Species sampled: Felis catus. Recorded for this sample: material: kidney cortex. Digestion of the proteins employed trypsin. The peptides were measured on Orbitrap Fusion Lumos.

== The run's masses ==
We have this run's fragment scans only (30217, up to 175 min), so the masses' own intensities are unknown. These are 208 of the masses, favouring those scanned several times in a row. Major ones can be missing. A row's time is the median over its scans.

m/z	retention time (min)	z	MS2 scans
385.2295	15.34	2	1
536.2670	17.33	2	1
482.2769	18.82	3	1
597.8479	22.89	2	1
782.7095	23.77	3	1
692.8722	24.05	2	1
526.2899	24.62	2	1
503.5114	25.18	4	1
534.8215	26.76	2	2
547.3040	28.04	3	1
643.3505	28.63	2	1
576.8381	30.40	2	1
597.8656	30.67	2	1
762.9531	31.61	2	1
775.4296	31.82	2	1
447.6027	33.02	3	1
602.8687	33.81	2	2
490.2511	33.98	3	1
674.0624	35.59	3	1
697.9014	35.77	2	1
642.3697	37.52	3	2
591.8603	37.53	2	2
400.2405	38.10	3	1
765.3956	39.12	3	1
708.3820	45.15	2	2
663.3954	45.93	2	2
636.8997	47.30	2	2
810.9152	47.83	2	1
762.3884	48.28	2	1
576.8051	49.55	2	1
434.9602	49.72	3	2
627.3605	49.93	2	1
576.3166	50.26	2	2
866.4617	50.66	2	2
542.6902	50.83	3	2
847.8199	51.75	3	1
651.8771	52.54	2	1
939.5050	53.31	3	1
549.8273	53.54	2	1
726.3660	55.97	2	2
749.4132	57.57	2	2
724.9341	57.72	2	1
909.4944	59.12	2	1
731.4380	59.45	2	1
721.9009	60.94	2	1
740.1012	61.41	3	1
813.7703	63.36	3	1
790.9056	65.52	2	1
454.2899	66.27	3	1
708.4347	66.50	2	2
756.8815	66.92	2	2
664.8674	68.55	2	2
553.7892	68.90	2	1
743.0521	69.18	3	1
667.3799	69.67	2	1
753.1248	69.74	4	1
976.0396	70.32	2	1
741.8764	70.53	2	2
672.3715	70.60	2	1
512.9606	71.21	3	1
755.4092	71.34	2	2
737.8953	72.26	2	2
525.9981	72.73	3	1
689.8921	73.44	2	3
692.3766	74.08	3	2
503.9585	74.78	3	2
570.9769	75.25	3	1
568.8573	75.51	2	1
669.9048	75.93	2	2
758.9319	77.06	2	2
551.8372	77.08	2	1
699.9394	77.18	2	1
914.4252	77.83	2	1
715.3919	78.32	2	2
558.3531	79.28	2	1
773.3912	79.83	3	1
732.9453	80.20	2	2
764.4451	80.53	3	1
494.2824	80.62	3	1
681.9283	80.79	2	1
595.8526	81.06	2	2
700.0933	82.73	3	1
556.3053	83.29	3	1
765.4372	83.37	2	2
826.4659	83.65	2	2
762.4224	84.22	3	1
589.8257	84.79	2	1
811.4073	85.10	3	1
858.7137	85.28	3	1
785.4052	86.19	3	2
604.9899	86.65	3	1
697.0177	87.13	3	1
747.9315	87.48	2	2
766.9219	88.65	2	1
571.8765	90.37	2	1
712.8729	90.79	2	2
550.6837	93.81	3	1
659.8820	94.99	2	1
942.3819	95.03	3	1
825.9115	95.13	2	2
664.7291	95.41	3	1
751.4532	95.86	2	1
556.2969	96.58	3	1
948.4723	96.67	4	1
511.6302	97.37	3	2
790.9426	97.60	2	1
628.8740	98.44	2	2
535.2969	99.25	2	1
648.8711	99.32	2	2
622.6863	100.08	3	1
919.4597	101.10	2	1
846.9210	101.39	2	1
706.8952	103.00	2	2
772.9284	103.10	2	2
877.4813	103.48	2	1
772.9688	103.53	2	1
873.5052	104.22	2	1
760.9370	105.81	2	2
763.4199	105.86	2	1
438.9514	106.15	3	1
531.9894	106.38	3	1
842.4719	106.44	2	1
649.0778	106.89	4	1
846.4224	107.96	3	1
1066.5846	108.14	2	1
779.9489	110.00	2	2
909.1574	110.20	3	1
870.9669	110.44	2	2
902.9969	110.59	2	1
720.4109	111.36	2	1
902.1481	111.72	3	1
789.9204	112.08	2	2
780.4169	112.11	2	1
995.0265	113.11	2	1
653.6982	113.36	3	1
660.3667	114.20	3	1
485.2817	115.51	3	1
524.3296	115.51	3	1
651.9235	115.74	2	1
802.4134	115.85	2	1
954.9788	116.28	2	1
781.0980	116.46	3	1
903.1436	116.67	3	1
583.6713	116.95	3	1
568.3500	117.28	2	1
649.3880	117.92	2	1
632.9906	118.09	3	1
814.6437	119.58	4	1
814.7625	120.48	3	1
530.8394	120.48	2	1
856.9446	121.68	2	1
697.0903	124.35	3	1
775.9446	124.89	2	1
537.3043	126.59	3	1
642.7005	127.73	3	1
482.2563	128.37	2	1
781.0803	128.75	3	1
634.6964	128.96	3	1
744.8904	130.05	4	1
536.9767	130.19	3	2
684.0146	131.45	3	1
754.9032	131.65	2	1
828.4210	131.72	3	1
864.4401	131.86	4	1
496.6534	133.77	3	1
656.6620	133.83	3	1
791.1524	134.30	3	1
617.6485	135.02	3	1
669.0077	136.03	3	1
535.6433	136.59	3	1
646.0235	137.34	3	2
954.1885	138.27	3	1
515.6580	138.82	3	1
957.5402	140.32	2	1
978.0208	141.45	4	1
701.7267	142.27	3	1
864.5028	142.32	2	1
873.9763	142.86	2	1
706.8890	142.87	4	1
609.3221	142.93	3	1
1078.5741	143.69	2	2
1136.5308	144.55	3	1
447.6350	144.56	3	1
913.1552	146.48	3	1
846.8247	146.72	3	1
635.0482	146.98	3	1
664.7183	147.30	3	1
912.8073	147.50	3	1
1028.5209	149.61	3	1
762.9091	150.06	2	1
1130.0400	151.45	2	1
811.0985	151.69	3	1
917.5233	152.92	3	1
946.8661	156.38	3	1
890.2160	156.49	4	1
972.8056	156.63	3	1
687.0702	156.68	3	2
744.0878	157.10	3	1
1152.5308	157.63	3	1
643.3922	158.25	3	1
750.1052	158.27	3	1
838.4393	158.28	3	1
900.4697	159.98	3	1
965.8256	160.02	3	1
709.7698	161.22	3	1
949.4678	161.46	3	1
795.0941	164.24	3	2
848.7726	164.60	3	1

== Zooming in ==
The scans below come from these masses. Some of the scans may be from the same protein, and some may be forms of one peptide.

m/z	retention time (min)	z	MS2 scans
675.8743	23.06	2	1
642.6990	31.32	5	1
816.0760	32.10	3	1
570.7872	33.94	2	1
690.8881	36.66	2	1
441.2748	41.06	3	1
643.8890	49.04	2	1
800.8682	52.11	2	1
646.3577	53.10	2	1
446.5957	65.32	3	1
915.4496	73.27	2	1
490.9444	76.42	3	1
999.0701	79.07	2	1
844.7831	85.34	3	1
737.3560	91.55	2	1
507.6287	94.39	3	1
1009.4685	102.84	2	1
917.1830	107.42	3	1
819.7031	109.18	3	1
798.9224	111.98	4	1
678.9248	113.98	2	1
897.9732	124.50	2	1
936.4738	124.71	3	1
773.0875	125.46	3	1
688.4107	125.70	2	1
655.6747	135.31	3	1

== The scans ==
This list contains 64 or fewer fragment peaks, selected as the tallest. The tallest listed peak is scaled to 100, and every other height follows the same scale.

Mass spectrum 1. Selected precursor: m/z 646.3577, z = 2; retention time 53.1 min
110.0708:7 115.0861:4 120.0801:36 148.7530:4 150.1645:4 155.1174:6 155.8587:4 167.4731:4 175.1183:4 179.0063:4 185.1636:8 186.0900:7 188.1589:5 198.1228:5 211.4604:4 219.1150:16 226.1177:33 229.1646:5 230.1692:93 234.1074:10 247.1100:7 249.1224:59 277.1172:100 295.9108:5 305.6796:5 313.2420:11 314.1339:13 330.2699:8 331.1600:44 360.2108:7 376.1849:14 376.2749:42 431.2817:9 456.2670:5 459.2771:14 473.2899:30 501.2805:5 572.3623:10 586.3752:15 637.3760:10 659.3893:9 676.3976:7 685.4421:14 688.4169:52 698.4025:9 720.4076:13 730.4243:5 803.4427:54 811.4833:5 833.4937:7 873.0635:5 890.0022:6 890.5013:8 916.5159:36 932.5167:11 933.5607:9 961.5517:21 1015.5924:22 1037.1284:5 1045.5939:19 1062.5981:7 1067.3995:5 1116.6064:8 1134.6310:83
Annotated peaks:
- y_2 +QS, 234.1074
- y_3 +P, 331.1600
- y_4 +K(+229.16), 688.4169
- y_5 +D, 803.4427
- y_7 +VI, 1015.5924
- b_2 +FE, 277.1172
- b_3 +V, 376.1849
- b_6 +IDK(+229.16), 961.5517
- y_3-NH3, 314.1339
- a_2, 249.1224
- a_6, 933.5607
- internal PQ-CO, 198.1228
- internal PQ, 226.1177
- internal DK(+229.16), 473.2899
- internal IDK(+229.16), 586.3752
- internal VIDK(+229.16), 685.4421
- internal DK(+229.16)PQ, 698.4025
- Imm-F, 120.0801
- cleaved tag, 230.1692
Interpretation: FEVIDK(+229.16)PQS (confident, 99%)
Source protein: ATP synthase peripheral stalk subunit F6, mitochondrial (ATP5PF, A0ABI7YEX0)

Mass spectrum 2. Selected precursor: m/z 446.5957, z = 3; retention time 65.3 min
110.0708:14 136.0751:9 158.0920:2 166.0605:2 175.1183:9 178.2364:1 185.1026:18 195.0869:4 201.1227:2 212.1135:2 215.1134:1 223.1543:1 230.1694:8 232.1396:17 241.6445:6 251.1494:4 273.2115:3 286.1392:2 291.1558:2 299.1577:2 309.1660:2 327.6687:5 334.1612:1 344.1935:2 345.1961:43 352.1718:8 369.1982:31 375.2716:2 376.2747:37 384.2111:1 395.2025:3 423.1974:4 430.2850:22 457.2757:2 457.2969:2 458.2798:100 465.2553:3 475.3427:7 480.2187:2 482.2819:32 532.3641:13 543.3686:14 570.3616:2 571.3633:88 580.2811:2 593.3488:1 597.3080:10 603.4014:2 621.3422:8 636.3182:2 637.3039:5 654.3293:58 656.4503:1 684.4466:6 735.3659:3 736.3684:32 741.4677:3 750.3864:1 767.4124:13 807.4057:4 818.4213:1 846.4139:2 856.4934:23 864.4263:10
Annotated peaks:
- y_1 +R, 175.1183
- y_2 +G, 232.1396
- y_3 +H, 369.1982
- y_3++, 185.1026
- y_4 +I, 482.2819
- y_4++, 241.6445
- y_5 +D, 597.3080
- y_5++, 299.1577
- y_6 +G, 654.3293
- y_6++, 327.6687
- y_7 +I, 767.4124
- y_7++, 384.2111
- b_1 +(+229.16)-D, 345.1961
- b_2 +L, 458.2798
- b_3 +L, 571.3633
- b_4 +I, 684.4466
- b_5 +G, 741.4677
- b_6 +D, 856.4934
- y_1-NH3, 158.0920
- y_2-NH3, 215.1134
- y_3-NH3, 352.1718
- y_4-NH3, 465.2553
- y_5-NH3, 580.2811
- y_6-H2O, 636.3182
- y_6-NH3, 637.3039
- y_7-NH3, 750.3864
- a_2, 430.2850
- a_3, 543.3686
- a_4, 656.4503
- internal HG, 195.0869
- internal IH-CO, 223.1543
- internal IH, 251.1494
- internal IGD, 286.1392
- internal GDIH, 423.1974
- Imm-H, 110.0708
- cleaved tag, 230.1694
Interpretation: (+229.16)-DLLIGDIHGR (confident, 99%)
Source protein: EGF-like domain-containing protein (LRP2, A0ABI8A380)

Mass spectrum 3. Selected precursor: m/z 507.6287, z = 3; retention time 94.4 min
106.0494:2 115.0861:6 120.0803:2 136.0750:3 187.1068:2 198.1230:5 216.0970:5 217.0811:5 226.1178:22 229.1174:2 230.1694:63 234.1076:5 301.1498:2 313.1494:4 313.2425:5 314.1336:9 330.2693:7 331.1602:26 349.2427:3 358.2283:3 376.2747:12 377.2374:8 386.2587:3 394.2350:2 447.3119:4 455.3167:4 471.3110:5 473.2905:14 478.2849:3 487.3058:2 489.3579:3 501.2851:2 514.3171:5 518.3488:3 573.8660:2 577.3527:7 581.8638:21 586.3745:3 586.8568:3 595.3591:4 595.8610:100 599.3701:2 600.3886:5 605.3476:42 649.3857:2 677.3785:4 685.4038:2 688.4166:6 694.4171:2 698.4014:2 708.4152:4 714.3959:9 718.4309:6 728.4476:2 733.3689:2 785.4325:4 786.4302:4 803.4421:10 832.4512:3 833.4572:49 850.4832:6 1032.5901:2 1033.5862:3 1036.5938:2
Relative to scan 1, the neutral mass is about 229.16 Da heavier. Recurring here: that scan's y_2, y_3, y_4 and y_5. Moved by the same mass: scan 1's b_3 to 605.3476.
Annotated peaks:
- y_1 +S, 106.0494
- y_2 +Q, 234.1076
- y_3 +P, 331.1602
- y_4 +K(+229.16), 688.4166
- y_5 +D, 803.4421
- b_1 +(+229.16)-F, 377.2374
- b_3 +EV, 605.3476
- b_4 +I, 718.4309
- b_5 +D, 833.4572
- b_6++ +K(+229.16), 595.8610
- b_8++ +PQ, 708.4152
- y_2-H2O, 216.0970
- y_2-NH3, 217.0811
- y_3-H2O, 313.1494
- y_3-NH3, 314.1336
- y_5-H2O, 785.4325
- b_6-H2O++, 586.8568
- a_1, 349.2427
- a_2, 478.2849
- a_3, 577.3527
- internal PQ-CO, 198.1230
- internal PQ, 226.1178
- internal EV, 229.1174
- internal K(+229.16)P, 455.3167
- internal DK(+229.16), 473.2905
- internal IDK(+229.16), 586.3745
- internal DK(+229.16)PQ, 698.4014
- Imm-F, 120.0803
- cleaved tag, 230.1694
Interpretation: (+229.16)-FEVIDK(+229.16)PQS (confident, 99%)
Source protein: ATP synthase peripheral stalk subunit F6, mitochondrial (ATP5PF, A0ABI7YEX0)

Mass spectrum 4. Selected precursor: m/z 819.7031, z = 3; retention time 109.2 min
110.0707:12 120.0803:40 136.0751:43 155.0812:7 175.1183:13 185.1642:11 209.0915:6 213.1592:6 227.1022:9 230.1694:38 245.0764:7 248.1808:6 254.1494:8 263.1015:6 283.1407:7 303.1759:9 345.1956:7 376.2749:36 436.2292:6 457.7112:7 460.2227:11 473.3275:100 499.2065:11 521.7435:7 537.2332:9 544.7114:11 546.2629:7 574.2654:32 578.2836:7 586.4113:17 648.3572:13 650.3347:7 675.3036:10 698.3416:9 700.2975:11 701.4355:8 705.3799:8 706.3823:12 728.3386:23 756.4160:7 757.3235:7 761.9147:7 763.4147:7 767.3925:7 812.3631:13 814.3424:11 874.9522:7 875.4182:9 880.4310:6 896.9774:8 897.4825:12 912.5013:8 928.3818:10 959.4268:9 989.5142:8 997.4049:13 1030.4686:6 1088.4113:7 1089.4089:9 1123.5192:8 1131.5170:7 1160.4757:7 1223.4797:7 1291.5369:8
Annotated peaks:
- y_1 +K(+229.16), 376.2749
- y_2 +P, 473.3275
- y_3 +L, 586.4113
- y_4 +D, 701.4355
- b_2 +(+229.16)-C(+57.02)M(+15.99), 537.2332
- b_3 +Y, 700.2975
- b_4 +G, 757.3235
- b_5 +G, 814.3424
- b_6 +N, 928.3818
- b_7 +C(+57.02), 1088.4113
- Imm-F, 120.0803
- Imm-Y, 136.0751
- cleaved tag, 230.1694
- b_7 isotope, 1089.4089
Interpretation: (+229.16)-C(+57.02)M(+15.99)YGGNC(+57.02)YFDENDLPK(+229.16) (confident, 99%)
Source protein: EGF-like domain-containing protein (LRP2, A0ABI8A380)

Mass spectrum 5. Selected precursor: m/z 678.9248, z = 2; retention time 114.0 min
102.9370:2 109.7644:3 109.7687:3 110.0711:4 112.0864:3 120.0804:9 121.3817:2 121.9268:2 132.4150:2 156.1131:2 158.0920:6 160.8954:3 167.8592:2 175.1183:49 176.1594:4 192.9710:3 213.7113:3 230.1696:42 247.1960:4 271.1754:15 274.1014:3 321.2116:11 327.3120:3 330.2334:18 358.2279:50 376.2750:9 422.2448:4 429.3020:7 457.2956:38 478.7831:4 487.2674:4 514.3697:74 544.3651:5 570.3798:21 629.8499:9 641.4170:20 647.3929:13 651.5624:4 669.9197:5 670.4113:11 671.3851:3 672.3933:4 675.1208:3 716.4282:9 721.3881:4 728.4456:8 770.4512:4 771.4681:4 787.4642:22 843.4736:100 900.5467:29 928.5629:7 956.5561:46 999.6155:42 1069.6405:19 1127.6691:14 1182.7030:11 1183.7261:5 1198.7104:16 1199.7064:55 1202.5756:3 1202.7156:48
Annotated peaks:
- y_1 +R, 175.1183
- y_4 +LIL, 514.3697
- y_6 +SD, 716.4282
- y_7 +A, 787.4642
- y_8 +I, 900.5467
- y_9 +V, 999.6155
- b_1 +(+229.16)-Q, 358.2279
- b_2 +V, 457.2956
- b_3 +I, 570.3798
- b_4 +A, 641.4170
- b_5 +S, 728.4456
- b_6 +D, 843.4736
- b_7 +L, 956.5561
- b_8 +I, 1069.6405
- y_1-NH3, 158.0920
- y_2-NH3, 271.1754
- a_1, 330.2334
- a_2, 429.3020
- a_7, 928.5629
- p-H2O++, 669.9197
- p-NH3++, 670.4113
- internal ASD, 274.1014
- Imm-R-NH3, 112.0864
- cleaved tag, 230.1696
Interpretation: (+229.16)-QVIASDLILR (confident, 99%)
Source protein: EGF-like domain-containing protein (LRP2, A0ABI8A380)

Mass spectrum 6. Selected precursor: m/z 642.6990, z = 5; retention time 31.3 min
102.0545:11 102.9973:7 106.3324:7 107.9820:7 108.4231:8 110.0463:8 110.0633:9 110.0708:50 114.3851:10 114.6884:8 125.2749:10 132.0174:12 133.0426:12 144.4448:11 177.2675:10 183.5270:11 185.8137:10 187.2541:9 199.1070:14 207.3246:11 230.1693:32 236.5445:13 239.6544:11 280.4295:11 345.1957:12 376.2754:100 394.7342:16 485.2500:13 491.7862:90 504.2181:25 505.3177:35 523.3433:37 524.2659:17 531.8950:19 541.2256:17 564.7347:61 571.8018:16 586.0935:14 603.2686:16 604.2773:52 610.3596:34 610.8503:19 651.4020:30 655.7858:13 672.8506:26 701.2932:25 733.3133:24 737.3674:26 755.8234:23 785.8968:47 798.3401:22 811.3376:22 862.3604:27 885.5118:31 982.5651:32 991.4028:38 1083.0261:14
Annotated peaks:
- y_1 +K(+229.16), 376.2754
- y_2 +F, 523.3433
- y_3 +Q, 651.4020
- y_4++ +H, 394.7342
- y_5 +P, 885.5118
- y_6 +P, 982.5651
- y_6++, 491.7862
- y_7++ +C(+57.02), 571.8018
- y_9++ +TT, 672.8506
- y_10++ +E, 737.3674
- y_11++ +P, 785.8968
- y_11+++, 524.2659
- b_1 +(+229.16)-D, 345.1957
- b_4 +GSD, 604.2773
- b_5 +E, 733.3133
- b_6 +E, 862.3604
- b_7 +E, 991.4028
- b_8++ +H, 564.7347
- b_10++ +LC(+57.02), 701.2932
- b_12-H2O++, 811.3376
- internal TP, 199.1070
- Imm-E, 102.0545
- Imm-H, 110.0708
- Imm-C(cam), 133.0426
- cleaved tag, 230.1693
Interpretation: (+229.16)-DGSDEEEHLC(+57.02)HTPETTC(+57.02)PPHQFK(+229.16) (confident, 99%)
Source protein: EGF-like domain-containing protein (LRP2, A0ABI8A380)

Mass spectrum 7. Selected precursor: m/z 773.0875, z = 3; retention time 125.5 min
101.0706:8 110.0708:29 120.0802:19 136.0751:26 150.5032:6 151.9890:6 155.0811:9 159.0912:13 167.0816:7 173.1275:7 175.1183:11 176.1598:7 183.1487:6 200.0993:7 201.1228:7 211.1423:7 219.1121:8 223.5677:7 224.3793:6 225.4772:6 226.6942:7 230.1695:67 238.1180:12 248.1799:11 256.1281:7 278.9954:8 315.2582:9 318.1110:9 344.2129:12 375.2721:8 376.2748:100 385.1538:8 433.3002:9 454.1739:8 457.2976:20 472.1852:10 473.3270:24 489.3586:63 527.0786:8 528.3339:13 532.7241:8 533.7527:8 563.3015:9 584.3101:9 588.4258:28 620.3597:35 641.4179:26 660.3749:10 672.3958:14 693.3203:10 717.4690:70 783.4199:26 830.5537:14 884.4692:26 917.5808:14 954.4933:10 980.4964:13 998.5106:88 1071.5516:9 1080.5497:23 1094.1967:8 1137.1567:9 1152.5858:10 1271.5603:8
Annotated peaks:
- y_1 +K(+229.16), 376.2748
- y_2 +L, 489.3586
- y_3 +V, 588.4258
- y_4 +E, 717.4690
- y_5 +I, 830.5537
- y_6 +S, 917.5808
- y_10++, 660.3749
- b_1 +(+229.16)-N, 344.2129
- b_2 +L, 457.2976
- b_3 +Y, 620.3597
- b_4 +Y, 783.4199
- b_5 +T, 884.4692
- b_6 +N, 998.5106
- b_8 +PG, 1152.5858
- b_6-H2O, 980.4964
- internal PG, 155.0811
- internal SI-CO, 173.1275
- internal SI, 201.1228
- internal PGT-H2O, 238.1180
- internal PGT, 256.1281
- Imm-Y, 136.0751
- cleaved tag, 230.1695
Interpretation: (+229.16)-NLYYTNPGTM(+15.99)SIEVLK(+229.16) (confident, 99%)
Source protein: EGF-like domain-containing protein (LRP2, A0ABI8A380)

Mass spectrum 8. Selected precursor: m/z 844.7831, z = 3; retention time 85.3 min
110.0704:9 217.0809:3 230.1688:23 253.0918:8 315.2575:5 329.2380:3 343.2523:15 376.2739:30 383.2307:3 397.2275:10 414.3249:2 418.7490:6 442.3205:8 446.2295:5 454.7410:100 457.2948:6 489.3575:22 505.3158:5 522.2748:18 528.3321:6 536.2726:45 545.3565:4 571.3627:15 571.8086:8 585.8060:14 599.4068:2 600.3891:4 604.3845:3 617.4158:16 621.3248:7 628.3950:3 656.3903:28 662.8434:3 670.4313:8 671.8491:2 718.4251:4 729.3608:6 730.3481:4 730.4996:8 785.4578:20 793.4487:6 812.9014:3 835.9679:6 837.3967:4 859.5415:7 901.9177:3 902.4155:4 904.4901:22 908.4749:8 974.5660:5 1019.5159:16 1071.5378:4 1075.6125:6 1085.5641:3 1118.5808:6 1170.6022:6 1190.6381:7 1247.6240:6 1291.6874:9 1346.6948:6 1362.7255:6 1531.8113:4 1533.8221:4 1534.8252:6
Annotated peaks:
- y_1 +K(+229.16), 376.2739
- y_2 +L, 489.3575
- y_3 +Q, 617.4158
- y_4 +L, 730.4996
- y_5 +E, 859.5415
- y_6 +D, 974.5660
- y_7 +T, 1075.6125
- y_8 +D, 1190.6381
- y_9 +T, 1291.6874
- y_10 +A, 1362.7255
- b_1 +(+229.16)-V, 329.2380
- b_2 +Q, 457.2948
- b_3 +A, 528.3321
- b_4 +Q, 656.3903
- b_5 +H, 793.4487
- b_5++, 397.2275
- b_6 +D, 908.4749
- b_6++, 454.7410
- b_7 +Y, 1071.5378
- b_7++, 536.2726
- b_8 +V, 1170.6022
- b_8++, 585.8060
- b_9++ +A, 621.3248
- b_10++ +T, 671.8491
- b_11++ +D, 729.3608
- b_13++ +TD, 837.3967
- b_14++ +E, 901.9177
- y_3-H2O, 599.4068
- y_3-NH3, 600.3891
- b_6-NH3++, 446.2295
- b_10-H2O++, 662.8434
- a_4, 628.3950
- internal TD, 217.0809
- internal HD, 253.0918
- Imm-H, 110.0704
- cleaved tag, 230.1688
- b_14++ isotope, 902.4155
Interpretation: (+229.16)-VQAQHDYVATDTDELQLK(+229.16) (confident, 99%)
Source protein: Bridging integrator 1 (BIN1, A0ABI7YY02)

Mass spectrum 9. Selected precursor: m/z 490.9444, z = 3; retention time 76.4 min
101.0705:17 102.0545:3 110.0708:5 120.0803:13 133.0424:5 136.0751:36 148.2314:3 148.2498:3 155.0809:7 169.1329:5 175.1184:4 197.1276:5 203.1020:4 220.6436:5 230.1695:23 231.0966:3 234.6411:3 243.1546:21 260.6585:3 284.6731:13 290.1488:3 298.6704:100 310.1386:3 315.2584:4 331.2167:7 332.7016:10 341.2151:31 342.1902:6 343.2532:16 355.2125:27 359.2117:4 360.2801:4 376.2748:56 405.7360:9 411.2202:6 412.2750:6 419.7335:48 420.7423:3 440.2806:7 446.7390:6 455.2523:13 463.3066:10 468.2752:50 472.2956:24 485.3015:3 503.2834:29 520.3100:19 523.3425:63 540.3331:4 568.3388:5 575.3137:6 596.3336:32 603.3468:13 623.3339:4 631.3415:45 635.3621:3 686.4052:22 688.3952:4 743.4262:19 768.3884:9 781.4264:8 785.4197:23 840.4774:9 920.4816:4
Annotated peaks:
- y_1 +K(+229.16), 376.2748
- y_2 +F, 523.3425
- y_3 +Y, 686.4052
- y_4 +G, 743.4262
- y_5 +P, 840.4774
- y_5++, 420.7423
- b_1 +(+229.16)-I, 343.2532
- b_2 +C(+57.02), 503.2834
- b_3 +Q, 631.3415
- b_5 +PG, 785.4197
- b_5-NH3, 768.3884
- a_1, 315.2584
- a_3, 603.3468
- Imm-Q, 101.0705
- Imm-F, 120.0803
- Imm-C(cam), 133.0424
- Imm-Y, 136.0751
- cleaved tag, 230.1695
Interpretation: (+229.16)-IC(+57.02)QPGYFK(+229.16) (confident, 99%)
Source protein: EGF-like domain-containing protein (LRP2, A0ABI8A380)

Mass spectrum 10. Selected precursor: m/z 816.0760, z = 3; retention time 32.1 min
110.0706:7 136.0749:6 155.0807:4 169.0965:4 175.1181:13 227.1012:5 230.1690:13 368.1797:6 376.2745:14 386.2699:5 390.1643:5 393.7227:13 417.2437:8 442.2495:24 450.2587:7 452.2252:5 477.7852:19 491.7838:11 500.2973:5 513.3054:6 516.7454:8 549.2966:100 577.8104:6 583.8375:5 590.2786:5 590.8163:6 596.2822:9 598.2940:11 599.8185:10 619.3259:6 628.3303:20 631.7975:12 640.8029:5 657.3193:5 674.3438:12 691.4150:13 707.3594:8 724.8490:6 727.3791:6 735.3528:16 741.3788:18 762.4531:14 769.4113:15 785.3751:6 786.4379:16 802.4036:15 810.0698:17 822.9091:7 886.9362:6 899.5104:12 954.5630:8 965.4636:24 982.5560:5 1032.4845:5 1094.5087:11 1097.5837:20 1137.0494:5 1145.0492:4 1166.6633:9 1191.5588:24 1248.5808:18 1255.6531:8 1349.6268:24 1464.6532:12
Annotated peaks:
- y_1 +R, 175.1181
- y_3 +LE, 417.2437
- y_5 +QE, 674.3438
- y_6 +Q, 802.4036
- y_7 +Y, 965.4636
- y_8 +E, 1094.5087
- y_9 +P, 1191.5588
- y_9++, 596.2822
- y_10 +G, 1248.5808
- y_11 +T, 1349.6268
- y_12 +D, 1464.6532
- b_1 +(+229.16)-R, 386.2699
- b_6, 786.4379
- b_6++, 393.7227
- b_7++ +P, 442.2495
- b_8 +V, 982.5560
- b_8++, 491.7838
- b_9 +D, 1097.5837
- b_9++, 549.2966
- b_10++ +T, 599.8185
- b_11 +G, 1255.6531
- b_11++, 628.3303
- b_13++ +PE, 741.3788
- b_14++ +Y, 822.9091
- b_15++ +Q, 886.9362
- y_5-NH3, 657.3193
- y_6-NH3, 785.3751
- b_6-NH3, 769.4113
- b_10-H2O++, 590.8163
- b_11-H2O++, 619.3259
- a_8, 954.5630
- p-H2O+++, 810.0698
- internal GP, 155.0807
- internal PE, 227.1012
- internal PEY, 390.1643
- Imm-Y, 136.0749
- cleaved tag, 230.1690
Interpretation: (+229.16)-RQASGGPVDTGPEYQQELER (confident, 99%)
Source protein: ATP synthase peripheral stalk subunit F6, mitochondrial (ATP5PF, A0ABI7YEX0)

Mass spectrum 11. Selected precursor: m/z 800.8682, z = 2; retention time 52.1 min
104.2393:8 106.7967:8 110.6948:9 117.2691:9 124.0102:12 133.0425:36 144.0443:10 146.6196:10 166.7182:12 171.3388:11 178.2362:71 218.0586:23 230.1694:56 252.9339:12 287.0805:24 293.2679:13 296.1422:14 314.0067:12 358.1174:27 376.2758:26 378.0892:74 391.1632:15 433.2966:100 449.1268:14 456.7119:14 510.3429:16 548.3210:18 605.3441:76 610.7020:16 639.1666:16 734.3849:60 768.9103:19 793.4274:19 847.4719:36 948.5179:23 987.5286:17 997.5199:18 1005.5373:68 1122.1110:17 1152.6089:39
Annotated peaks:
- y_1 +K(+229.16), 376.2758
- y_2 +G, 433.2966
- y_3 +D, 548.3210
- y_4 +G, 605.3441
- y_5 +E, 734.3849
- y_6 +L, 847.4719
- y_7 +T, 948.5179
- y_8 +G, 1005.5373
- y_9 +F, 1152.6089
- b_2 +C(+57.02)G, 218.0586
- b_3 +C(+57.02), 378.0892
- b_4 +A, 449.1268
- y_8-H2O, 987.5286
- a_1, 133.0425
- cleaved tag, 230.1694
Interpretation: C(+57.02)GC(+57.02)AFGTLEGDGK(+229.16) (confident, 99%)
Source protein: EGF-like domain-containing protein (LRP2, A0ABI8A380)

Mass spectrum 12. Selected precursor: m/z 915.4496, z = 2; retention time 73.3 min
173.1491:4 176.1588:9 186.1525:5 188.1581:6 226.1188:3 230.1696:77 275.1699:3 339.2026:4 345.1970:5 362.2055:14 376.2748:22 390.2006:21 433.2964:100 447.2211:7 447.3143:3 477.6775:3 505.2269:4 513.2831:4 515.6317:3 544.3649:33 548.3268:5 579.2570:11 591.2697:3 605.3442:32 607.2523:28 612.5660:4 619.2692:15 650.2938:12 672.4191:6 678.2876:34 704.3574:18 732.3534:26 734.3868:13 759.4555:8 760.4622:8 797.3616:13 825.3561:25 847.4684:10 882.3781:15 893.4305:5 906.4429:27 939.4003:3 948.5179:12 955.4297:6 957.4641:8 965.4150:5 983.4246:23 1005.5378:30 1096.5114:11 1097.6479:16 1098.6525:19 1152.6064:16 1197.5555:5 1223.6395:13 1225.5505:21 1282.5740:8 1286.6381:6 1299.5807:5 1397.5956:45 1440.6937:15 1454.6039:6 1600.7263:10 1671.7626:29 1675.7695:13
Compared with scan 11, the neutral mass is about 229.16 Da heavier. Shared peaks include that scan's y_2, y_3, y_4, y_5, y_6, y_7, y_8 and y_9. Moved by the same mass: scan 11's b_2 to 447.2211, b_3 to 607.2523, b_4 to 678.2876.
Annotated peaks:
- y_1 +K(+229.16), 376.2748
- y_2 +G, 433.2964
- y_3 +D, 548.3268
- y_4 +G, 605.3442
- y_5 +E, 734.3868
- y_6 +L, 847.4684
- y_7 +T, 948.5179
- y_8 +G, 1005.5378
- y_9 +F, 1152.6064
- y_10 +A, 1223.6395
- y_12 +GC(+57.02), 1440.6937
- b_1 +(+229.16)-C(+57.02), 390.2006
- b_2 +G, 447.2211
- b_3 +C(+57.02), 607.2523
- b_4 +A, 678.2876
- b_5 +F, 825.3561
- b_6 +G, 882.3781
- b_7 +T, 983.4246
- b_8 +L, 1096.5114
- b_9 +E, 1225.5505
- b_10 +G, 1282.5740
- b_11 +D, 1397.5956
- b_7-H2O, 965.4150
- a_1, 362.2055
- a_3, 579.2570
- a_4, 650.2938
- a_5, 797.3616
- a_7, 955.4297
- a_9, 1197.5555
- p-H2O++, 906.4429
- cleaved tag, 230.1696
Interpretation: (+229.16)-C(+57.02)GC(+57.02)AFGTLEGDGK(+229.16) (confident, 99%)
Source protein: EGF-like domain-containing protein (LRP2, A0ABI8A380)

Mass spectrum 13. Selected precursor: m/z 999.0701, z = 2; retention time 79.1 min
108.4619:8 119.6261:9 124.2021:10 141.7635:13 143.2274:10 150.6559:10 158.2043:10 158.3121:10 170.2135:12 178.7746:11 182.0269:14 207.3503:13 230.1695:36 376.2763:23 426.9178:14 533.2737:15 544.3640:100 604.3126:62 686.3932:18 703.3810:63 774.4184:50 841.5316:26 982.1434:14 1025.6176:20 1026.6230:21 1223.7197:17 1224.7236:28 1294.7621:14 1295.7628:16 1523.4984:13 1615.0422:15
Annotated peaks:
- y_1 +K(+229.16), 376.2763
- y_3 +PA, 544.3640
- y_6 +PSL, 841.5316
- y_8 +PS, 1025.6176
- y_10 +PT, 1223.7197
- y_11 +A, 1294.7621
- b_3 +(+229.16)-DST, 533.2737
- b_4 +A, 604.3126
- b_5 +V, 703.3810
- b_6 +A, 774.4184
- cleaved tag, 230.1695
- y_8 isotope, 1026.6230
- y_11 isotope, 1295.7628
Interpretation: (+229.16)-DSTAVAPTPSPSLPAK(+229.16) (confident, 99%)
Source protein: EGF-like domain-containing protein (LRP2, A0ABI8A380)

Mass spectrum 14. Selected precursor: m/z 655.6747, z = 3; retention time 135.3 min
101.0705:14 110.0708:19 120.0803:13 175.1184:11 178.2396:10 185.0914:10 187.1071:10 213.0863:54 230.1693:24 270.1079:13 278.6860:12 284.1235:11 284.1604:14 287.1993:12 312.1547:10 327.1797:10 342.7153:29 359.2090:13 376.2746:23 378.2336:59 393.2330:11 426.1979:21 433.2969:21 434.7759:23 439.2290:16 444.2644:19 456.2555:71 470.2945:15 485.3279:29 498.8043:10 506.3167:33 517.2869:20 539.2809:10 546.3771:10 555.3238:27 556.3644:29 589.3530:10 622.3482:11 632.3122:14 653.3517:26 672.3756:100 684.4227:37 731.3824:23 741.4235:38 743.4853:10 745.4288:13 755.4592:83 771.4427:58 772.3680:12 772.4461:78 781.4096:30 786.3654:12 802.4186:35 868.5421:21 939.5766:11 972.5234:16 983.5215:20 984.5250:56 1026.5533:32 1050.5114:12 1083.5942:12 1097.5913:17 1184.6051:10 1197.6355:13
Annotated peaks:
- y_1 +R, 175.1184
- y_4 +WVG, 517.2869
- y_5 +D, 632.3122
- y_6 +V, 731.3824
- y_7 +A, 802.4186
- y_9 +GL, 972.5234
- y_11 +PD, 1184.6051
- b_1 +(+229.16)-Y, 393.2330
- b_2 +I, 506.3167
- b_3 +M(+15.99), 653.3517
- b_4 +Q, 781.4096
- b_7 +PDG, 1050.5114
- b_3-CH4SO, 589.3530
- Imm-Q, 101.0705
- cleaved tag, 230.1693
Interpretation: (+229.16)-YIM(+15.99)QPDGLAVDWVGR (confident, 99%)
Source protein: EGF-like domain-containing protein (LRP2, A0ABI8A380)

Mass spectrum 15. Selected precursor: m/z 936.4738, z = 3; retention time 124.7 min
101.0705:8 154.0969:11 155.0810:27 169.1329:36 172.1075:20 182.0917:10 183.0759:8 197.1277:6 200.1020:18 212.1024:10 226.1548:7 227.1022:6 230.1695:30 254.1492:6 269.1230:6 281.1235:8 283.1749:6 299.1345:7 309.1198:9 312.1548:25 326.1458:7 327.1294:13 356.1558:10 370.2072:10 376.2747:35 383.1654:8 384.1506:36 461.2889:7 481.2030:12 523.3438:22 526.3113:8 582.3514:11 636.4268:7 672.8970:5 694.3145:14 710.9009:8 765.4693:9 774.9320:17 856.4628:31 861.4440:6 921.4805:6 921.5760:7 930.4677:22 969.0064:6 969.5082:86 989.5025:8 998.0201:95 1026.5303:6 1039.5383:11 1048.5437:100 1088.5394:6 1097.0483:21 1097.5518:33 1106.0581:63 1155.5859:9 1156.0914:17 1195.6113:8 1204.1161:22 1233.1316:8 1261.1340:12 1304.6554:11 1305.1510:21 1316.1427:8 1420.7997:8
Annotated peaks:
- y_1 +K(+229.16), 376.2747
- y_2 +F, 523.3438
- y_3 +L, 636.4268
- y_4 +E, 765.4693
- y_5 +R, 921.5760
- y_5++, 461.2889
- y_7++ +LE, 582.3514
- y_9 +QE, 1420.7997
- y_9++, 710.9009
- y_10++ +Q, 774.9320
- y_11++ +Y, 856.4628
- y_13++ +PE, 969.5082
- y_14++ +G, 998.0201
- y_15++ +T, 1048.5437
- y_16++ +D, 1106.0581
- y_17++ +V, 1155.5859
- y_18++ +P, 1204.1161
- y_20++ +GG, 1261.1340
- y_21++ +S, 1304.6554
- b_2 +QA, 200.1020
- y_14-NH3++, 989.5025
- y_15-H2O++, 1039.5383
- y_16-H2O++, 1097.0483
- y_16-NH3++, 1097.5518
- y_18-NH3++, 1195.6113
- b_2-H2O, 182.0917
- b_2-NH3, 183.0759
- b_3-H2O, 269.1230
- b_4-H2O, 326.1458
- b_4-NH3, 327.1294
- b_5-H2O, 383.1654
- b_5-NH3, 384.1506
- b_6-NH3, 481.2030
- b_8-H2O, 694.3145
- a_1, 101.0705
- a_2, 172.1075
- p-H2O+++, 930.4677
- internal GP, 155.0810
- internal PV-CO, 169.1329
- internal PV, 197.1277
- internal GGP, 212.1024
- internal PE, 227.1022
- internal GPV, 254.1492
- internal SGGP, 299.1345
- internal PVD, 312.1548
- cleaved tag, 230.1695
- y_17++ isotope, 1156.0914
- y_21++ isotope, 1305.1510
Interpretation: QASGGPVDTGPEYQQELERELFK(+229.16) (confident, 99%)
Source protein: ATP synthase peripheral stalk subunit F6, mitochondrial (ATP5PF, A0ABI7YEX0)

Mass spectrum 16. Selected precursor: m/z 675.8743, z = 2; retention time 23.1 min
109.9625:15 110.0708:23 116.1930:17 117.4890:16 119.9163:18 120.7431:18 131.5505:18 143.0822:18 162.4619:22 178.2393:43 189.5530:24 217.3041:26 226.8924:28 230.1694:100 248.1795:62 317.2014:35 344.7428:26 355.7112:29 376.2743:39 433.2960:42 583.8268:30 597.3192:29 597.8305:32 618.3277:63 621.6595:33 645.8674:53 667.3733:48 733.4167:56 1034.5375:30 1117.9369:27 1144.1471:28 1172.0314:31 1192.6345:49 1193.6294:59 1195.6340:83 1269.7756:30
Annotated peaks:
- y_1 +K(+229.16), 376.2743
- y_2 +G, 433.2960
- y_4 +HY, 733.4167
- y_7 +VSD, 1034.5375
- b_1 +(+229.16)-S, 317.2014
- b_4 +VSD, 618.3277
- Imm-H, 110.0708
- cleaved tag, 230.1694
Interpretation: (+229.16)-SVSDHYGK(+229.16) (fairly confident, 95%)
Source protein: EGF-like domain-containing protein (LRP2, A0ABI8A380)

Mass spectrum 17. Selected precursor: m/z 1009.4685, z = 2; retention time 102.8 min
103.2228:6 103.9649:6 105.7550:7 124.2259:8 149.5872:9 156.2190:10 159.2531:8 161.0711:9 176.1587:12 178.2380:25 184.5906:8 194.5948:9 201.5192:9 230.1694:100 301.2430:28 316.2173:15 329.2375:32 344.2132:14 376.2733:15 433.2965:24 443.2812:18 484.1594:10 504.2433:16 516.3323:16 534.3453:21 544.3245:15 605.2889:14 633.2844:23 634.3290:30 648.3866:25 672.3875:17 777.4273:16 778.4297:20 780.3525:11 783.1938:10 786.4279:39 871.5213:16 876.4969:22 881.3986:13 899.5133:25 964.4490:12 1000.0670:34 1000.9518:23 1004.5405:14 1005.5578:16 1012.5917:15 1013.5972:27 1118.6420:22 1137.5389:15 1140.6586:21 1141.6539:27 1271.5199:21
Annotated peaks:
- y_5, 634.3290
- y_9, 1137.5389
- b_1 +(+229.16)-N, 344.2132
- b_2 +C(+57.02), 504.2433
- b_3 +E, 633.2844
- b_4 +F, 780.3525
- b_5 +T, 881.3986
- b_8 +ETC(+57.02), 1271.5199
- a_1, 316.2173
- a_3, 605.2889
- p-NH3++, 1000.9518
- cleaved tag, 230.1694
Interpretation: (+229.16)-NC(+57.02)EFTETC(+57.02)LPSQFR (confident, 99%)
Source protein: EGF-like domain-containing protein (LRP2, A0ABI8A380)

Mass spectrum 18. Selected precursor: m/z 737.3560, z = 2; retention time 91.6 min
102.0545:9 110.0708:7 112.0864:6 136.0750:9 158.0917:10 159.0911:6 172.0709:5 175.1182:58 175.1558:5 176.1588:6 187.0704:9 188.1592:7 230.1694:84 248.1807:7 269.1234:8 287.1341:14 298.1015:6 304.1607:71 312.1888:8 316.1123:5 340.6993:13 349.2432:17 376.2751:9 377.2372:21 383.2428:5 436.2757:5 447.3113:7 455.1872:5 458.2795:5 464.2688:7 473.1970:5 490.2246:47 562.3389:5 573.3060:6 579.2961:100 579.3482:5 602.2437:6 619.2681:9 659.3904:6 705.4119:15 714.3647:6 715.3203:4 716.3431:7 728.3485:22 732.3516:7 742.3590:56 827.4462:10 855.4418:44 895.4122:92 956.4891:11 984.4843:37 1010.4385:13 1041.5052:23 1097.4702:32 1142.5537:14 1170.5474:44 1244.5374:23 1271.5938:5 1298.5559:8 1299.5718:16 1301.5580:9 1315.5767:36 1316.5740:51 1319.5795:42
Annotated peaks:
- y_1 +R, 175.1182
- y_2 +E, 304.1607
- y_4 +GE, 490.2246
- y_5 +E, 619.2681
- y_6 +L, 732.3516
- y_7 +Y, 895.4122
- y_8 +D, 1010.4385
- y_9 +S, 1097.4702
- b_1 +(+229.16)-F, 377.2372
- b_2 +S, 464.2688
- b_3 +D, 579.2961
- b_4 +Y, 742.3590
- b_5 +L, 855.4418
- b_6 +E, 984.4843
- b_7 +G, 1041.5052
- b_8 +E, 1170.5474
- y_1-NH3, 158.0917
- y_2-NH3, 287.1341
- y_4-NH3, 473.1970
- y_5-NH3, 602.2437
- y_6-NH3, 715.3203
- a_1, 349.2432
- a_2, 436.2757
- a_4, 714.3647
- a_5, 827.4462
- a_6, 956.4891
- a_8, 1142.5537
- p-H2O++, 728.3485
- internal EG, 187.0704
- internal EGE-H2O, 298.1015
- internal EGE, 316.1123
- Imm-E, 102.0545
- Imm-R-NH3, 112.0864
- Imm-Y, 136.0750
- cleaved tag, 230.1694
Interpretation: (+229.16)-FSDYLEGEER (confident, 99%)
Source protein: EGF-like domain-containing protein (LRP2, A0ABI8A380)

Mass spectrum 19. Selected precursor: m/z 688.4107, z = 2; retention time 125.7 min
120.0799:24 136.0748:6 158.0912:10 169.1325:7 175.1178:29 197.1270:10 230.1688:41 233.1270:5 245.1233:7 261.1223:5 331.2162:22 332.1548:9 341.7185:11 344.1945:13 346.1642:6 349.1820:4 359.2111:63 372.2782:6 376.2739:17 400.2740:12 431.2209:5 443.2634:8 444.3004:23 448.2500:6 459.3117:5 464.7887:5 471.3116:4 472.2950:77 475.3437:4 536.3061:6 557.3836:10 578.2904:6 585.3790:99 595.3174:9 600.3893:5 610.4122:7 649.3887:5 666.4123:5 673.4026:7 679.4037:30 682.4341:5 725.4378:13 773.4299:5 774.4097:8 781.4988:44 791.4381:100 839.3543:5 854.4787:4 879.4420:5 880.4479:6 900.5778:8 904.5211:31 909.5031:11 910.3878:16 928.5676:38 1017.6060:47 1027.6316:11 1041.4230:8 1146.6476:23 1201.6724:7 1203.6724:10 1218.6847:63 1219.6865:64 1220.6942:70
Annotated peaks:
- y_1 +R, 175.1178
- y_3 +SS, 349.1820
- y_4 +V, 448.2500
- y_5 +F, 595.3174
- y_7 +PV, 791.4381
- y_8 +I, 904.5211
- y_9 +I, 1017.6060
- b_1 +(+229.16)-E, 359.2111
- b_2 +I, 472.2950
- b_3 +I, 585.3790
- b_4 +P, 682.4341
- b_5 +V, 781.4988
- b_6 +F, 928.5676
- b_7 +V, 1027.6316
- y_1-NH3, 158.0912
- y_2-NH3, 245.1233
- y_3-NH3, 332.1548
- y_4-NH3, 431.2209
- y_5-NH3, 578.2904
- y_7-H2O, 773.4299
- y_7-NH3, 774.4097
- a_1, 331.2162
- a_2, 444.3004
- a_3, 557.3836
- a_6, 900.5778
- p-H2O++, 679.4037
- internal PV-CO, 169.1325
- internal PV, 197.1270
- internal PVF, 344.1945
- internal PVFV, 443.2634
- Imm-F, 120.0799
- cleaved tag, 230.1688
Interpretation: (+229.16)-EIIPVFVSSR (confident, 99%)
Source protein: Acetyl-CoA acetyltransferase 2 (HMGCLL1, A0ABI7Z4M2)
Probable co-eluting peptide: (+229.16)-DYNC(+57.02)GAMLPYIC(+57.02)K(+229.16), 3+, precursor 688.34. Ions: y_1 376.2739, y_2 536.3061, y_3 649.3887, b_5 839.3543, y_5 909.5031, b_6 910.3878, b_7 1041.4230

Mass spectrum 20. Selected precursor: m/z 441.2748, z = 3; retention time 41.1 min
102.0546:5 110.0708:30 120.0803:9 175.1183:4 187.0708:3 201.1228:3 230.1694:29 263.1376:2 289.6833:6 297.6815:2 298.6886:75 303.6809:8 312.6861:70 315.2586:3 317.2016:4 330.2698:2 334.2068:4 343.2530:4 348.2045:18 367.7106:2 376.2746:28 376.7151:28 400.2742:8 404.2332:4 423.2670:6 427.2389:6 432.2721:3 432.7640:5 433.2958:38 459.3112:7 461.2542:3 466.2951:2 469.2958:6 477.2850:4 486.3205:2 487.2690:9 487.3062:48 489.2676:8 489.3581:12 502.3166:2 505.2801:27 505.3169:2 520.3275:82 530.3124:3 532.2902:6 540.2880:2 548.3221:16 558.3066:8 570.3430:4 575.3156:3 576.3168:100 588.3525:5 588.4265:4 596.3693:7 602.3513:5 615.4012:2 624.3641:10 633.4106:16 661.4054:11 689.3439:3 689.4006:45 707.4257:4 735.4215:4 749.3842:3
Annotated peaks:
- y_1 +K(+229.16), 376.2746
- y_2 +G, 433.2958
- y_3 +S, 520.3275
- y_4 +I, 633.4106
- b_1 +(+229.16)-S, 317.2016
- b_2 +S, 404.2332
- b_3 +T, 505.2801
- b_4 +A, 576.3168
- b_5 +I, 689.4006
- y_3-H2O, 502.3166
- y_4-H2O, 615.4012
- b_3-H2O, 487.2690
- b_4-H2O, 558.3066
- a_3, 477.2850
- a_4, 548.3221
- p++, 661.4054
- internal IS, 201.1228
- cleaved tag, 230.1694
Interpretation: (+229.16)-SSTAIISGK(+229.16) (confident, 99%)
Source protein: EGF-like domain-containing protein (LRP2, A0ABI8A380)

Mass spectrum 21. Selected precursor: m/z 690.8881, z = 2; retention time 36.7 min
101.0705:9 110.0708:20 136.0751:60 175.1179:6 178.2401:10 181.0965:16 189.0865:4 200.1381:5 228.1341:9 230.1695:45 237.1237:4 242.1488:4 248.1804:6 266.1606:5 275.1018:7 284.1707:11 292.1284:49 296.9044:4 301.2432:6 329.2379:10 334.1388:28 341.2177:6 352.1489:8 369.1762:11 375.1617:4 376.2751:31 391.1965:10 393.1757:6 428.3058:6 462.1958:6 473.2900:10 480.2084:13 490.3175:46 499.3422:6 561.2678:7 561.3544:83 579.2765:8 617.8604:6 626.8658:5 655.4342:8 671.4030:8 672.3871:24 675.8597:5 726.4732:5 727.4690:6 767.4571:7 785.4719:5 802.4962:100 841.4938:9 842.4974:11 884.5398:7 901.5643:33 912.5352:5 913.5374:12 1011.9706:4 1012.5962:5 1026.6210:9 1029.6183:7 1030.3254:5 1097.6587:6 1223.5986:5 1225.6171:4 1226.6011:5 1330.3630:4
Annotated peaks:
- y_1 +K(+229.16), 376.2751
- y_2 +N, 490.3175
- y_3 +A, 561.3544
- y_5 +LQ, 802.4962
- y_6 +V, 901.5643
- y_7 +Q, 1029.6183
- b_2 +ST, 189.0865
- b_3 +Y, 352.1489
- b_4 +Q, 480.2084
- b_5 +V, 579.2765
- y_2-NH3, 473.2900
- y_4-H2O, 671.4030
- y_4-NH3, 672.3871
- y_5-NH3, 785.4719
- y_6-NH3, 884.5398
- y_7-NH3, 1012.5962
- b_3-H2O, 334.1388
- b_4-H2O, 462.1958
- b_5-H2O, 561.2678
- internal QV-CO, 200.1381
- internal QV, 228.1341
- internal LQ, 242.1488
- internal YQ, 292.1284
- internal QVL, 341.2177
- internal YQV, 391.1965
- internal TYQ, 393.1757
- Imm-Q, 101.0705
- Imm-Y, 136.0751
- cleaved tag, 230.1695
Interpretation: STYQVLQANK(+229.16) (confident, 99%)
Source protein: EGF-like domain-containing protein (LRP2, A0ABI8A380)

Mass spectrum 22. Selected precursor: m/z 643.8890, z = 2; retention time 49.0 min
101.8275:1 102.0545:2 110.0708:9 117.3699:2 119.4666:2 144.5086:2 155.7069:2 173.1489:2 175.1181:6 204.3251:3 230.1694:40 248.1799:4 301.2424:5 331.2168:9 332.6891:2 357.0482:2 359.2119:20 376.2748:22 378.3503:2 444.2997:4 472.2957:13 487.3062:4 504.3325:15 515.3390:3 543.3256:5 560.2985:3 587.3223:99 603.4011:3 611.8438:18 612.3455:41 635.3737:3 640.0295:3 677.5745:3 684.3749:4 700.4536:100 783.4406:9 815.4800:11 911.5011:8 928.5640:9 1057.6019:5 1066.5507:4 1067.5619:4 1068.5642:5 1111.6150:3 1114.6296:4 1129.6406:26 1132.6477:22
Annotated peaks:
- y_1 +K(+229.16), 376.2748
- y_2 +Q, 504.3325
- y_3 +V, 603.4011
- y_4 +P, 700.4536
- y_5 +D, 815.4800
- y_6 +L, 928.5640
- b_1 +(+229.16)-E, 359.2119
- b_2 +L, 472.2957
- b_3 +D, 587.3223
- b_4 +P, 684.3749
- b_5 +V, 783.4406
- b_6 +Q, 911.5011
- y_2-NH3, 487.3062
- a_1, 331.2168
- a_2, 444.2997
- p-NH3++, 635.3737
- Imm-E, 102.0545
- cleaved tag, 230.1694
Interpretation: (+229.16)-ELDPVQK(+229.16) (confident, 99%)
Source protein: ATP synthase peripheral stalk subunit F6, mitochondrial (ATP5PF, A0ABI7YEX0)

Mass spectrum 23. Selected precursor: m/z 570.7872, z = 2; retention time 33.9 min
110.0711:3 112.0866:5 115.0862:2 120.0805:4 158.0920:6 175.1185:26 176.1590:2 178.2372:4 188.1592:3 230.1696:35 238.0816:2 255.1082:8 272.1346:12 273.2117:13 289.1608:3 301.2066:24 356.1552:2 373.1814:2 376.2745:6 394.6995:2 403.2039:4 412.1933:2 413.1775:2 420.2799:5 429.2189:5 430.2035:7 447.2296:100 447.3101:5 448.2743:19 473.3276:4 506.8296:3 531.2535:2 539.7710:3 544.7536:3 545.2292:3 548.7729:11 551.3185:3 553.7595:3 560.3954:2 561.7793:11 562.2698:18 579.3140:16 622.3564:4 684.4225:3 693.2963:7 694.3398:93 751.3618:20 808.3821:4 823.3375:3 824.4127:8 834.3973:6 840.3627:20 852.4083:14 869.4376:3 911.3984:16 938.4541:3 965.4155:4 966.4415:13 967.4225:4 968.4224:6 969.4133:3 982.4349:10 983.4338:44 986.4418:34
Annotated peaks:
- y_1 +R, 175.1185
- y_2 +N, 289.1608
- y_4 +GT, 447.2296
- y_6 +MD, 693.2963
- y_7 +F, 840.3627
- b_1 +(+229.16)-A, 301.2066
- b_2 +F, 448.2743
- b_3 +M, 579.3140
- b_4 +D, 694.3398
- b_5 +G, 751.3618
- b_6 +T, 852.4083
- y_1-NH3, 158.0920
- y_2-NH3, 272.1346
- y_3-NH3, 373.1814
- y_4-H2O, 429.2189
- y_4-NH3, 430.2035
- y_5-NH3, 545.2292
- y_7-NH3, 823.3375
- b_6-H2O, 834.3973
- a_1, 273.2117
- a_2, 420.2799
- a_3, 551.3185
- a_6, 824.4127
- p-H2O++, 561.7793
- p-NH3++, 562.2698
- Imm-R-NH3, 112.0866
- Imm-F, 120.0805
- cleaved tag, 230.1696
Interpretation: (+229.16)-AFMDGTNR (confident, 99%)
Source protein: EGF-like domain-containing protein (LRP2, A0ABI8A380)

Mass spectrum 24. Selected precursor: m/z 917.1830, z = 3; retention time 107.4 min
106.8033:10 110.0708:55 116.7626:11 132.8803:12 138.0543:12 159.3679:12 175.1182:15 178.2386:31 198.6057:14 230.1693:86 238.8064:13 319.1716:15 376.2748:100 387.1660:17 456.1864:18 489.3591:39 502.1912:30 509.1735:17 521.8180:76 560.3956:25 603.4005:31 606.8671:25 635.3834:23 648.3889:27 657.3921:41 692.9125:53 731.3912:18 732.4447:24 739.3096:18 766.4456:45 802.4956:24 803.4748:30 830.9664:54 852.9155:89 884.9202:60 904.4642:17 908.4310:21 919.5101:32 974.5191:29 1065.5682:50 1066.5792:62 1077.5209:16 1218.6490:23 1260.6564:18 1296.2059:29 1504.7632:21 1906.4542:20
Annotated peaks:
- y_1 +K(+229.16), 376.2748
- y_2 +I, 489.3591
- y_3 +A, 560.3956
- y_5 +NQ, 802.4956
- y_9, 1218.6490
- b_6++, 521.8180
- b_8++ +GL, 606.8671
- b_9++ +T, 657.3921
- b_10++ +A, 692.9125
- b_11++ +F, 766.4456
- b_12++ +E, 830.9664
- b_15++ +ATD, 974.5191
- b_9-H2O++, 648.3889
- cleaved tag, 230.1693
Interpretation: (+229.16)-SVK(+229.16)GPDGLTAFEATDNQAIK(+229.16) (confident, 99%)
Source protein: Myotrophin (MTPN, A0ABI7WJ49)

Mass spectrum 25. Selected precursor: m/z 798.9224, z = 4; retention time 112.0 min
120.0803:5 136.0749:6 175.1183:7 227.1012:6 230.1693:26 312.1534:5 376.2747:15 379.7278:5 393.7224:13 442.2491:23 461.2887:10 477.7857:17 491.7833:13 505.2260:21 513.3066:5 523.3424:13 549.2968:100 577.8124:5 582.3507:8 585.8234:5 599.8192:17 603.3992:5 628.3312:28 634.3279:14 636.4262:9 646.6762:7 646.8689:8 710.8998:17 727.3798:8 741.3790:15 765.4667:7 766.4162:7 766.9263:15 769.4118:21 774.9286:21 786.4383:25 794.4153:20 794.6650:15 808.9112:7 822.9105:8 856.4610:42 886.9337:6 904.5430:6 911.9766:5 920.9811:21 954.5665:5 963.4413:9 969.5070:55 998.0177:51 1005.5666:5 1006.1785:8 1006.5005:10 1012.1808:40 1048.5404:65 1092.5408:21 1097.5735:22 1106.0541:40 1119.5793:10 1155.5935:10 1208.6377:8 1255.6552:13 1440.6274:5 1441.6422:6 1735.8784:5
Against scan 15, this peptide measures about 385.26 Da heavier. Recurring here: that scan's y_9++, y_10++, y_11++, y_13++, y_14++, y_15++, y_16++ and y_17++.
Annotated peaks:
- y_1 +K(+229.16), 376.2747
- y_2 +F, 523.3424
- y_3 +L, 636.4262
- y_4 +E, 765.4667
- y_5++ +R, 461.2887
- y_7++ +LE, 582.3507
- y_8++ +E, 646.8689
- y_9++ +Q, 710.8998
- y_10++ +Q, 774.9286
- y_11++ +Y, 856.4610
- y_12++ +E, 920.9811
- y_13++ +P, 969.5070
- y_13+++, 646.6762
- y_14++ +G, 998.0177
- y_15++ +T, 1048.5404
- y_16++ +D, 1106.0541
- y_17++ +V, 1155.5935
- b_6, 786.4383
- b_6++, 393.7224
- b_7++ +P, 442.2491
- b_8++ +V, 491.7833
- b_9++ +D, 549.2968
- b_10++ +T, 599.8192
- b_11 +G, 1255.6552
- b_11++, 628.3312
- b_13++ +PE, 741.3790
- b_14++ +Y, 822.9105
- b_15++ +Q, 886.9337
- y_5-NH3, 904.5430
- y_10-NH3++, 766.4162
- y_12-H2O++, 911.9766
- b_6-NH3, 769.4118
- p-H2O++++, 794.4153
- p-NH3++++, 794.6650
- internal PE, 227.1012
- internal PVD, 312.1534
- Imm-F, 120.0803
- Imm-Y, 136.0749
- cleaved tag, 230.1693
Interpretation: (+229.16)-RQASGGPVDTGPEYQQELERELFK(+229.16) (confident, 99%)
Source protein: ATP synthase peripheral stalk subunit F6, mitochondrial (ATP5PF, A0ABI7YEX0)

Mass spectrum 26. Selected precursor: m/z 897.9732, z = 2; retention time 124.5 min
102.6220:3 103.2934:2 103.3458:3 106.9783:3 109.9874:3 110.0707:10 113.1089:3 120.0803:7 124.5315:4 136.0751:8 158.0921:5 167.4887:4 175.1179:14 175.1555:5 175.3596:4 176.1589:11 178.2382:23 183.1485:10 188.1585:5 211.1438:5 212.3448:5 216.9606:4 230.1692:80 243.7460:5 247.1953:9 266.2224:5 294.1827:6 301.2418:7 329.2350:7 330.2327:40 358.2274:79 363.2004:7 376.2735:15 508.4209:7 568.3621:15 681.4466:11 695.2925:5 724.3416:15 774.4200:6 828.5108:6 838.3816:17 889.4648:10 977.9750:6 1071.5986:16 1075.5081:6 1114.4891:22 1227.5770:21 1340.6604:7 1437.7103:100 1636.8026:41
Annotated peaks:
- y_1 +R, 175.1179
- y_6, 724.3416
- y_7 +N, 838.3816
- y_9 +FE, 1114.4891
- y_10 +I, 1227.5770
- y_11 +I, 1340.6604
- y_12 +P, 1437.7103
- b_1 +(+229.16)-Q, 358.2274
- b_3 +PI, 568.3621
- b_4 +I, 681.4466
- b_5 +F, 828.5108
- b_7 +EN, 1071.5986
- y_1-NH3, 158.0921
- a_1, 330.2327
- p-NH3++, 889.4648
- internal PI-CO, 183.1485
- internal PI, 211.1438
- Imm-F, 120.0803
- Imm-Y, 136.0751
- cleaved tag, 230.1692
Interpretation: (+229.16)-QPIIFENPMYASR (confident, 99%)
Source protein: EGF-like domain-containing protein (LRP2, A0ABI8A380)

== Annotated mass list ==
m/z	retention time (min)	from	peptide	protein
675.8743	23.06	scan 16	(+229.16)-SVSDHYGK(+229.16)	LRP2
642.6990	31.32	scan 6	(+229.16)-DGSDEEEHLC(+57.02)HTPETTC(+57.02)PPHQFK(+229.16)	LRP2
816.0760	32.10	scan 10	(+229.16)-RQASGGPVDTGPEYQQELER	ATP5PF
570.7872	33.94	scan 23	(+229.16)-AFMDGTNR	LRP2
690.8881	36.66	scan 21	STYQVLQANK(+229.16)	LRP2
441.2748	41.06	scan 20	(+229.16)-SSTAIISGK(+229.16)	LRP2
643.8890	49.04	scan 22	(+229.16)-ELDPVQK(+229.16)	ATP5PF
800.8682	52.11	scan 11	C(+57.02)GC(+57.02)AFGTLEGDGK(+229.16)	LRP2
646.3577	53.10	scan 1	FEVIDK(+229.16)PQS	ATP5PF
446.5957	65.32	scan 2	(+229.16)-DLLIGDIHGR	LRP2
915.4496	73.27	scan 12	(+229.16)-C(+57.02)GC(+57.02)AFGTLEGDGK(+229.16)	LRP2
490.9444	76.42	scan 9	(+229.16)-IC(+57.02)QPGYFK(+229.16)	LRP2
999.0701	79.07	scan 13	(+229.16)-DSTAVAPTPSPSLPAK(+229.16)	LRP2
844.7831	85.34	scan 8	(+229.16)-VQAQHDYVATDTDELQLK(+229.16)	BIN1
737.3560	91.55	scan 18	(+229.16)-FSDYLEGEER	LRP2
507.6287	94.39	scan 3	(+229.16)-FEVIDK(+229.16)PQS	ATP5PF
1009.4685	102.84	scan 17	(+229.16)-NC(+57.02)EFTETC(+57.02)LPSQFR	LRP2
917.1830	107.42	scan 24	(+229.16)-SVK(+229.16)GPDGLTAFEATDNQAIK(+229.16)	MTPN
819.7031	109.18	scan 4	(+229.16)-C(+57.02)M(+15.99)YGGNC(+57.02)YFDENDLPK(+229.16)	LRP2
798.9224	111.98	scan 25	(+229.16)-RQASGGPVDTGPEYQQELERELFK(+229.16)	ATP5PF
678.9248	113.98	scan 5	(+229.16)-QVIASDLILR	LRP2
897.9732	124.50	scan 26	(+229.16)-QPIIFENPMYASR	LRP2
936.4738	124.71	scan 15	QASGGPVDTGPEYQQELERELFK(+229.16)	ATP5PF
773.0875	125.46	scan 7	(+229.16)-NLYYTNPGTM(+15.99)SIEVLK(+229.16)	LRP2
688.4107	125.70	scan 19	(+229.16)-EIIPVFVSSR	HMGCLL1
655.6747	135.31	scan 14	(+229.16)-YIM(+15.99)QPDGLAVDWVGR	LRP2

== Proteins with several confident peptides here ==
- Scans 1, 3, 10, 15, 22 and 25: 5 peptides of ATP synthase peripheral stalk subunit F6, mitochondrial (ATP5PF, A0ABI7YEX0). These scans cover residues 48-54, 67-90 and 113-121 of its 121 residues.
- Scans 2, 4, 5, 6, 7, 9, 11, 12, 13, 14, 16, 17, 18, 20, 21, 23 and 26: 16 peptides of EGF-like domain-containing protein (LRP2, A0ABI8A380). These scans cover residues 403-412, 539-546, 1140-1153, 1637-1646, 1664-1673, 1837-1852, 2369-2381, 2458-2466, 3059-3081, 3634-3641, 4036-4043, 4072-4081, 4138-4152, 4381-4396, 4514-4526 and 4605-4620 of its 4651 residues.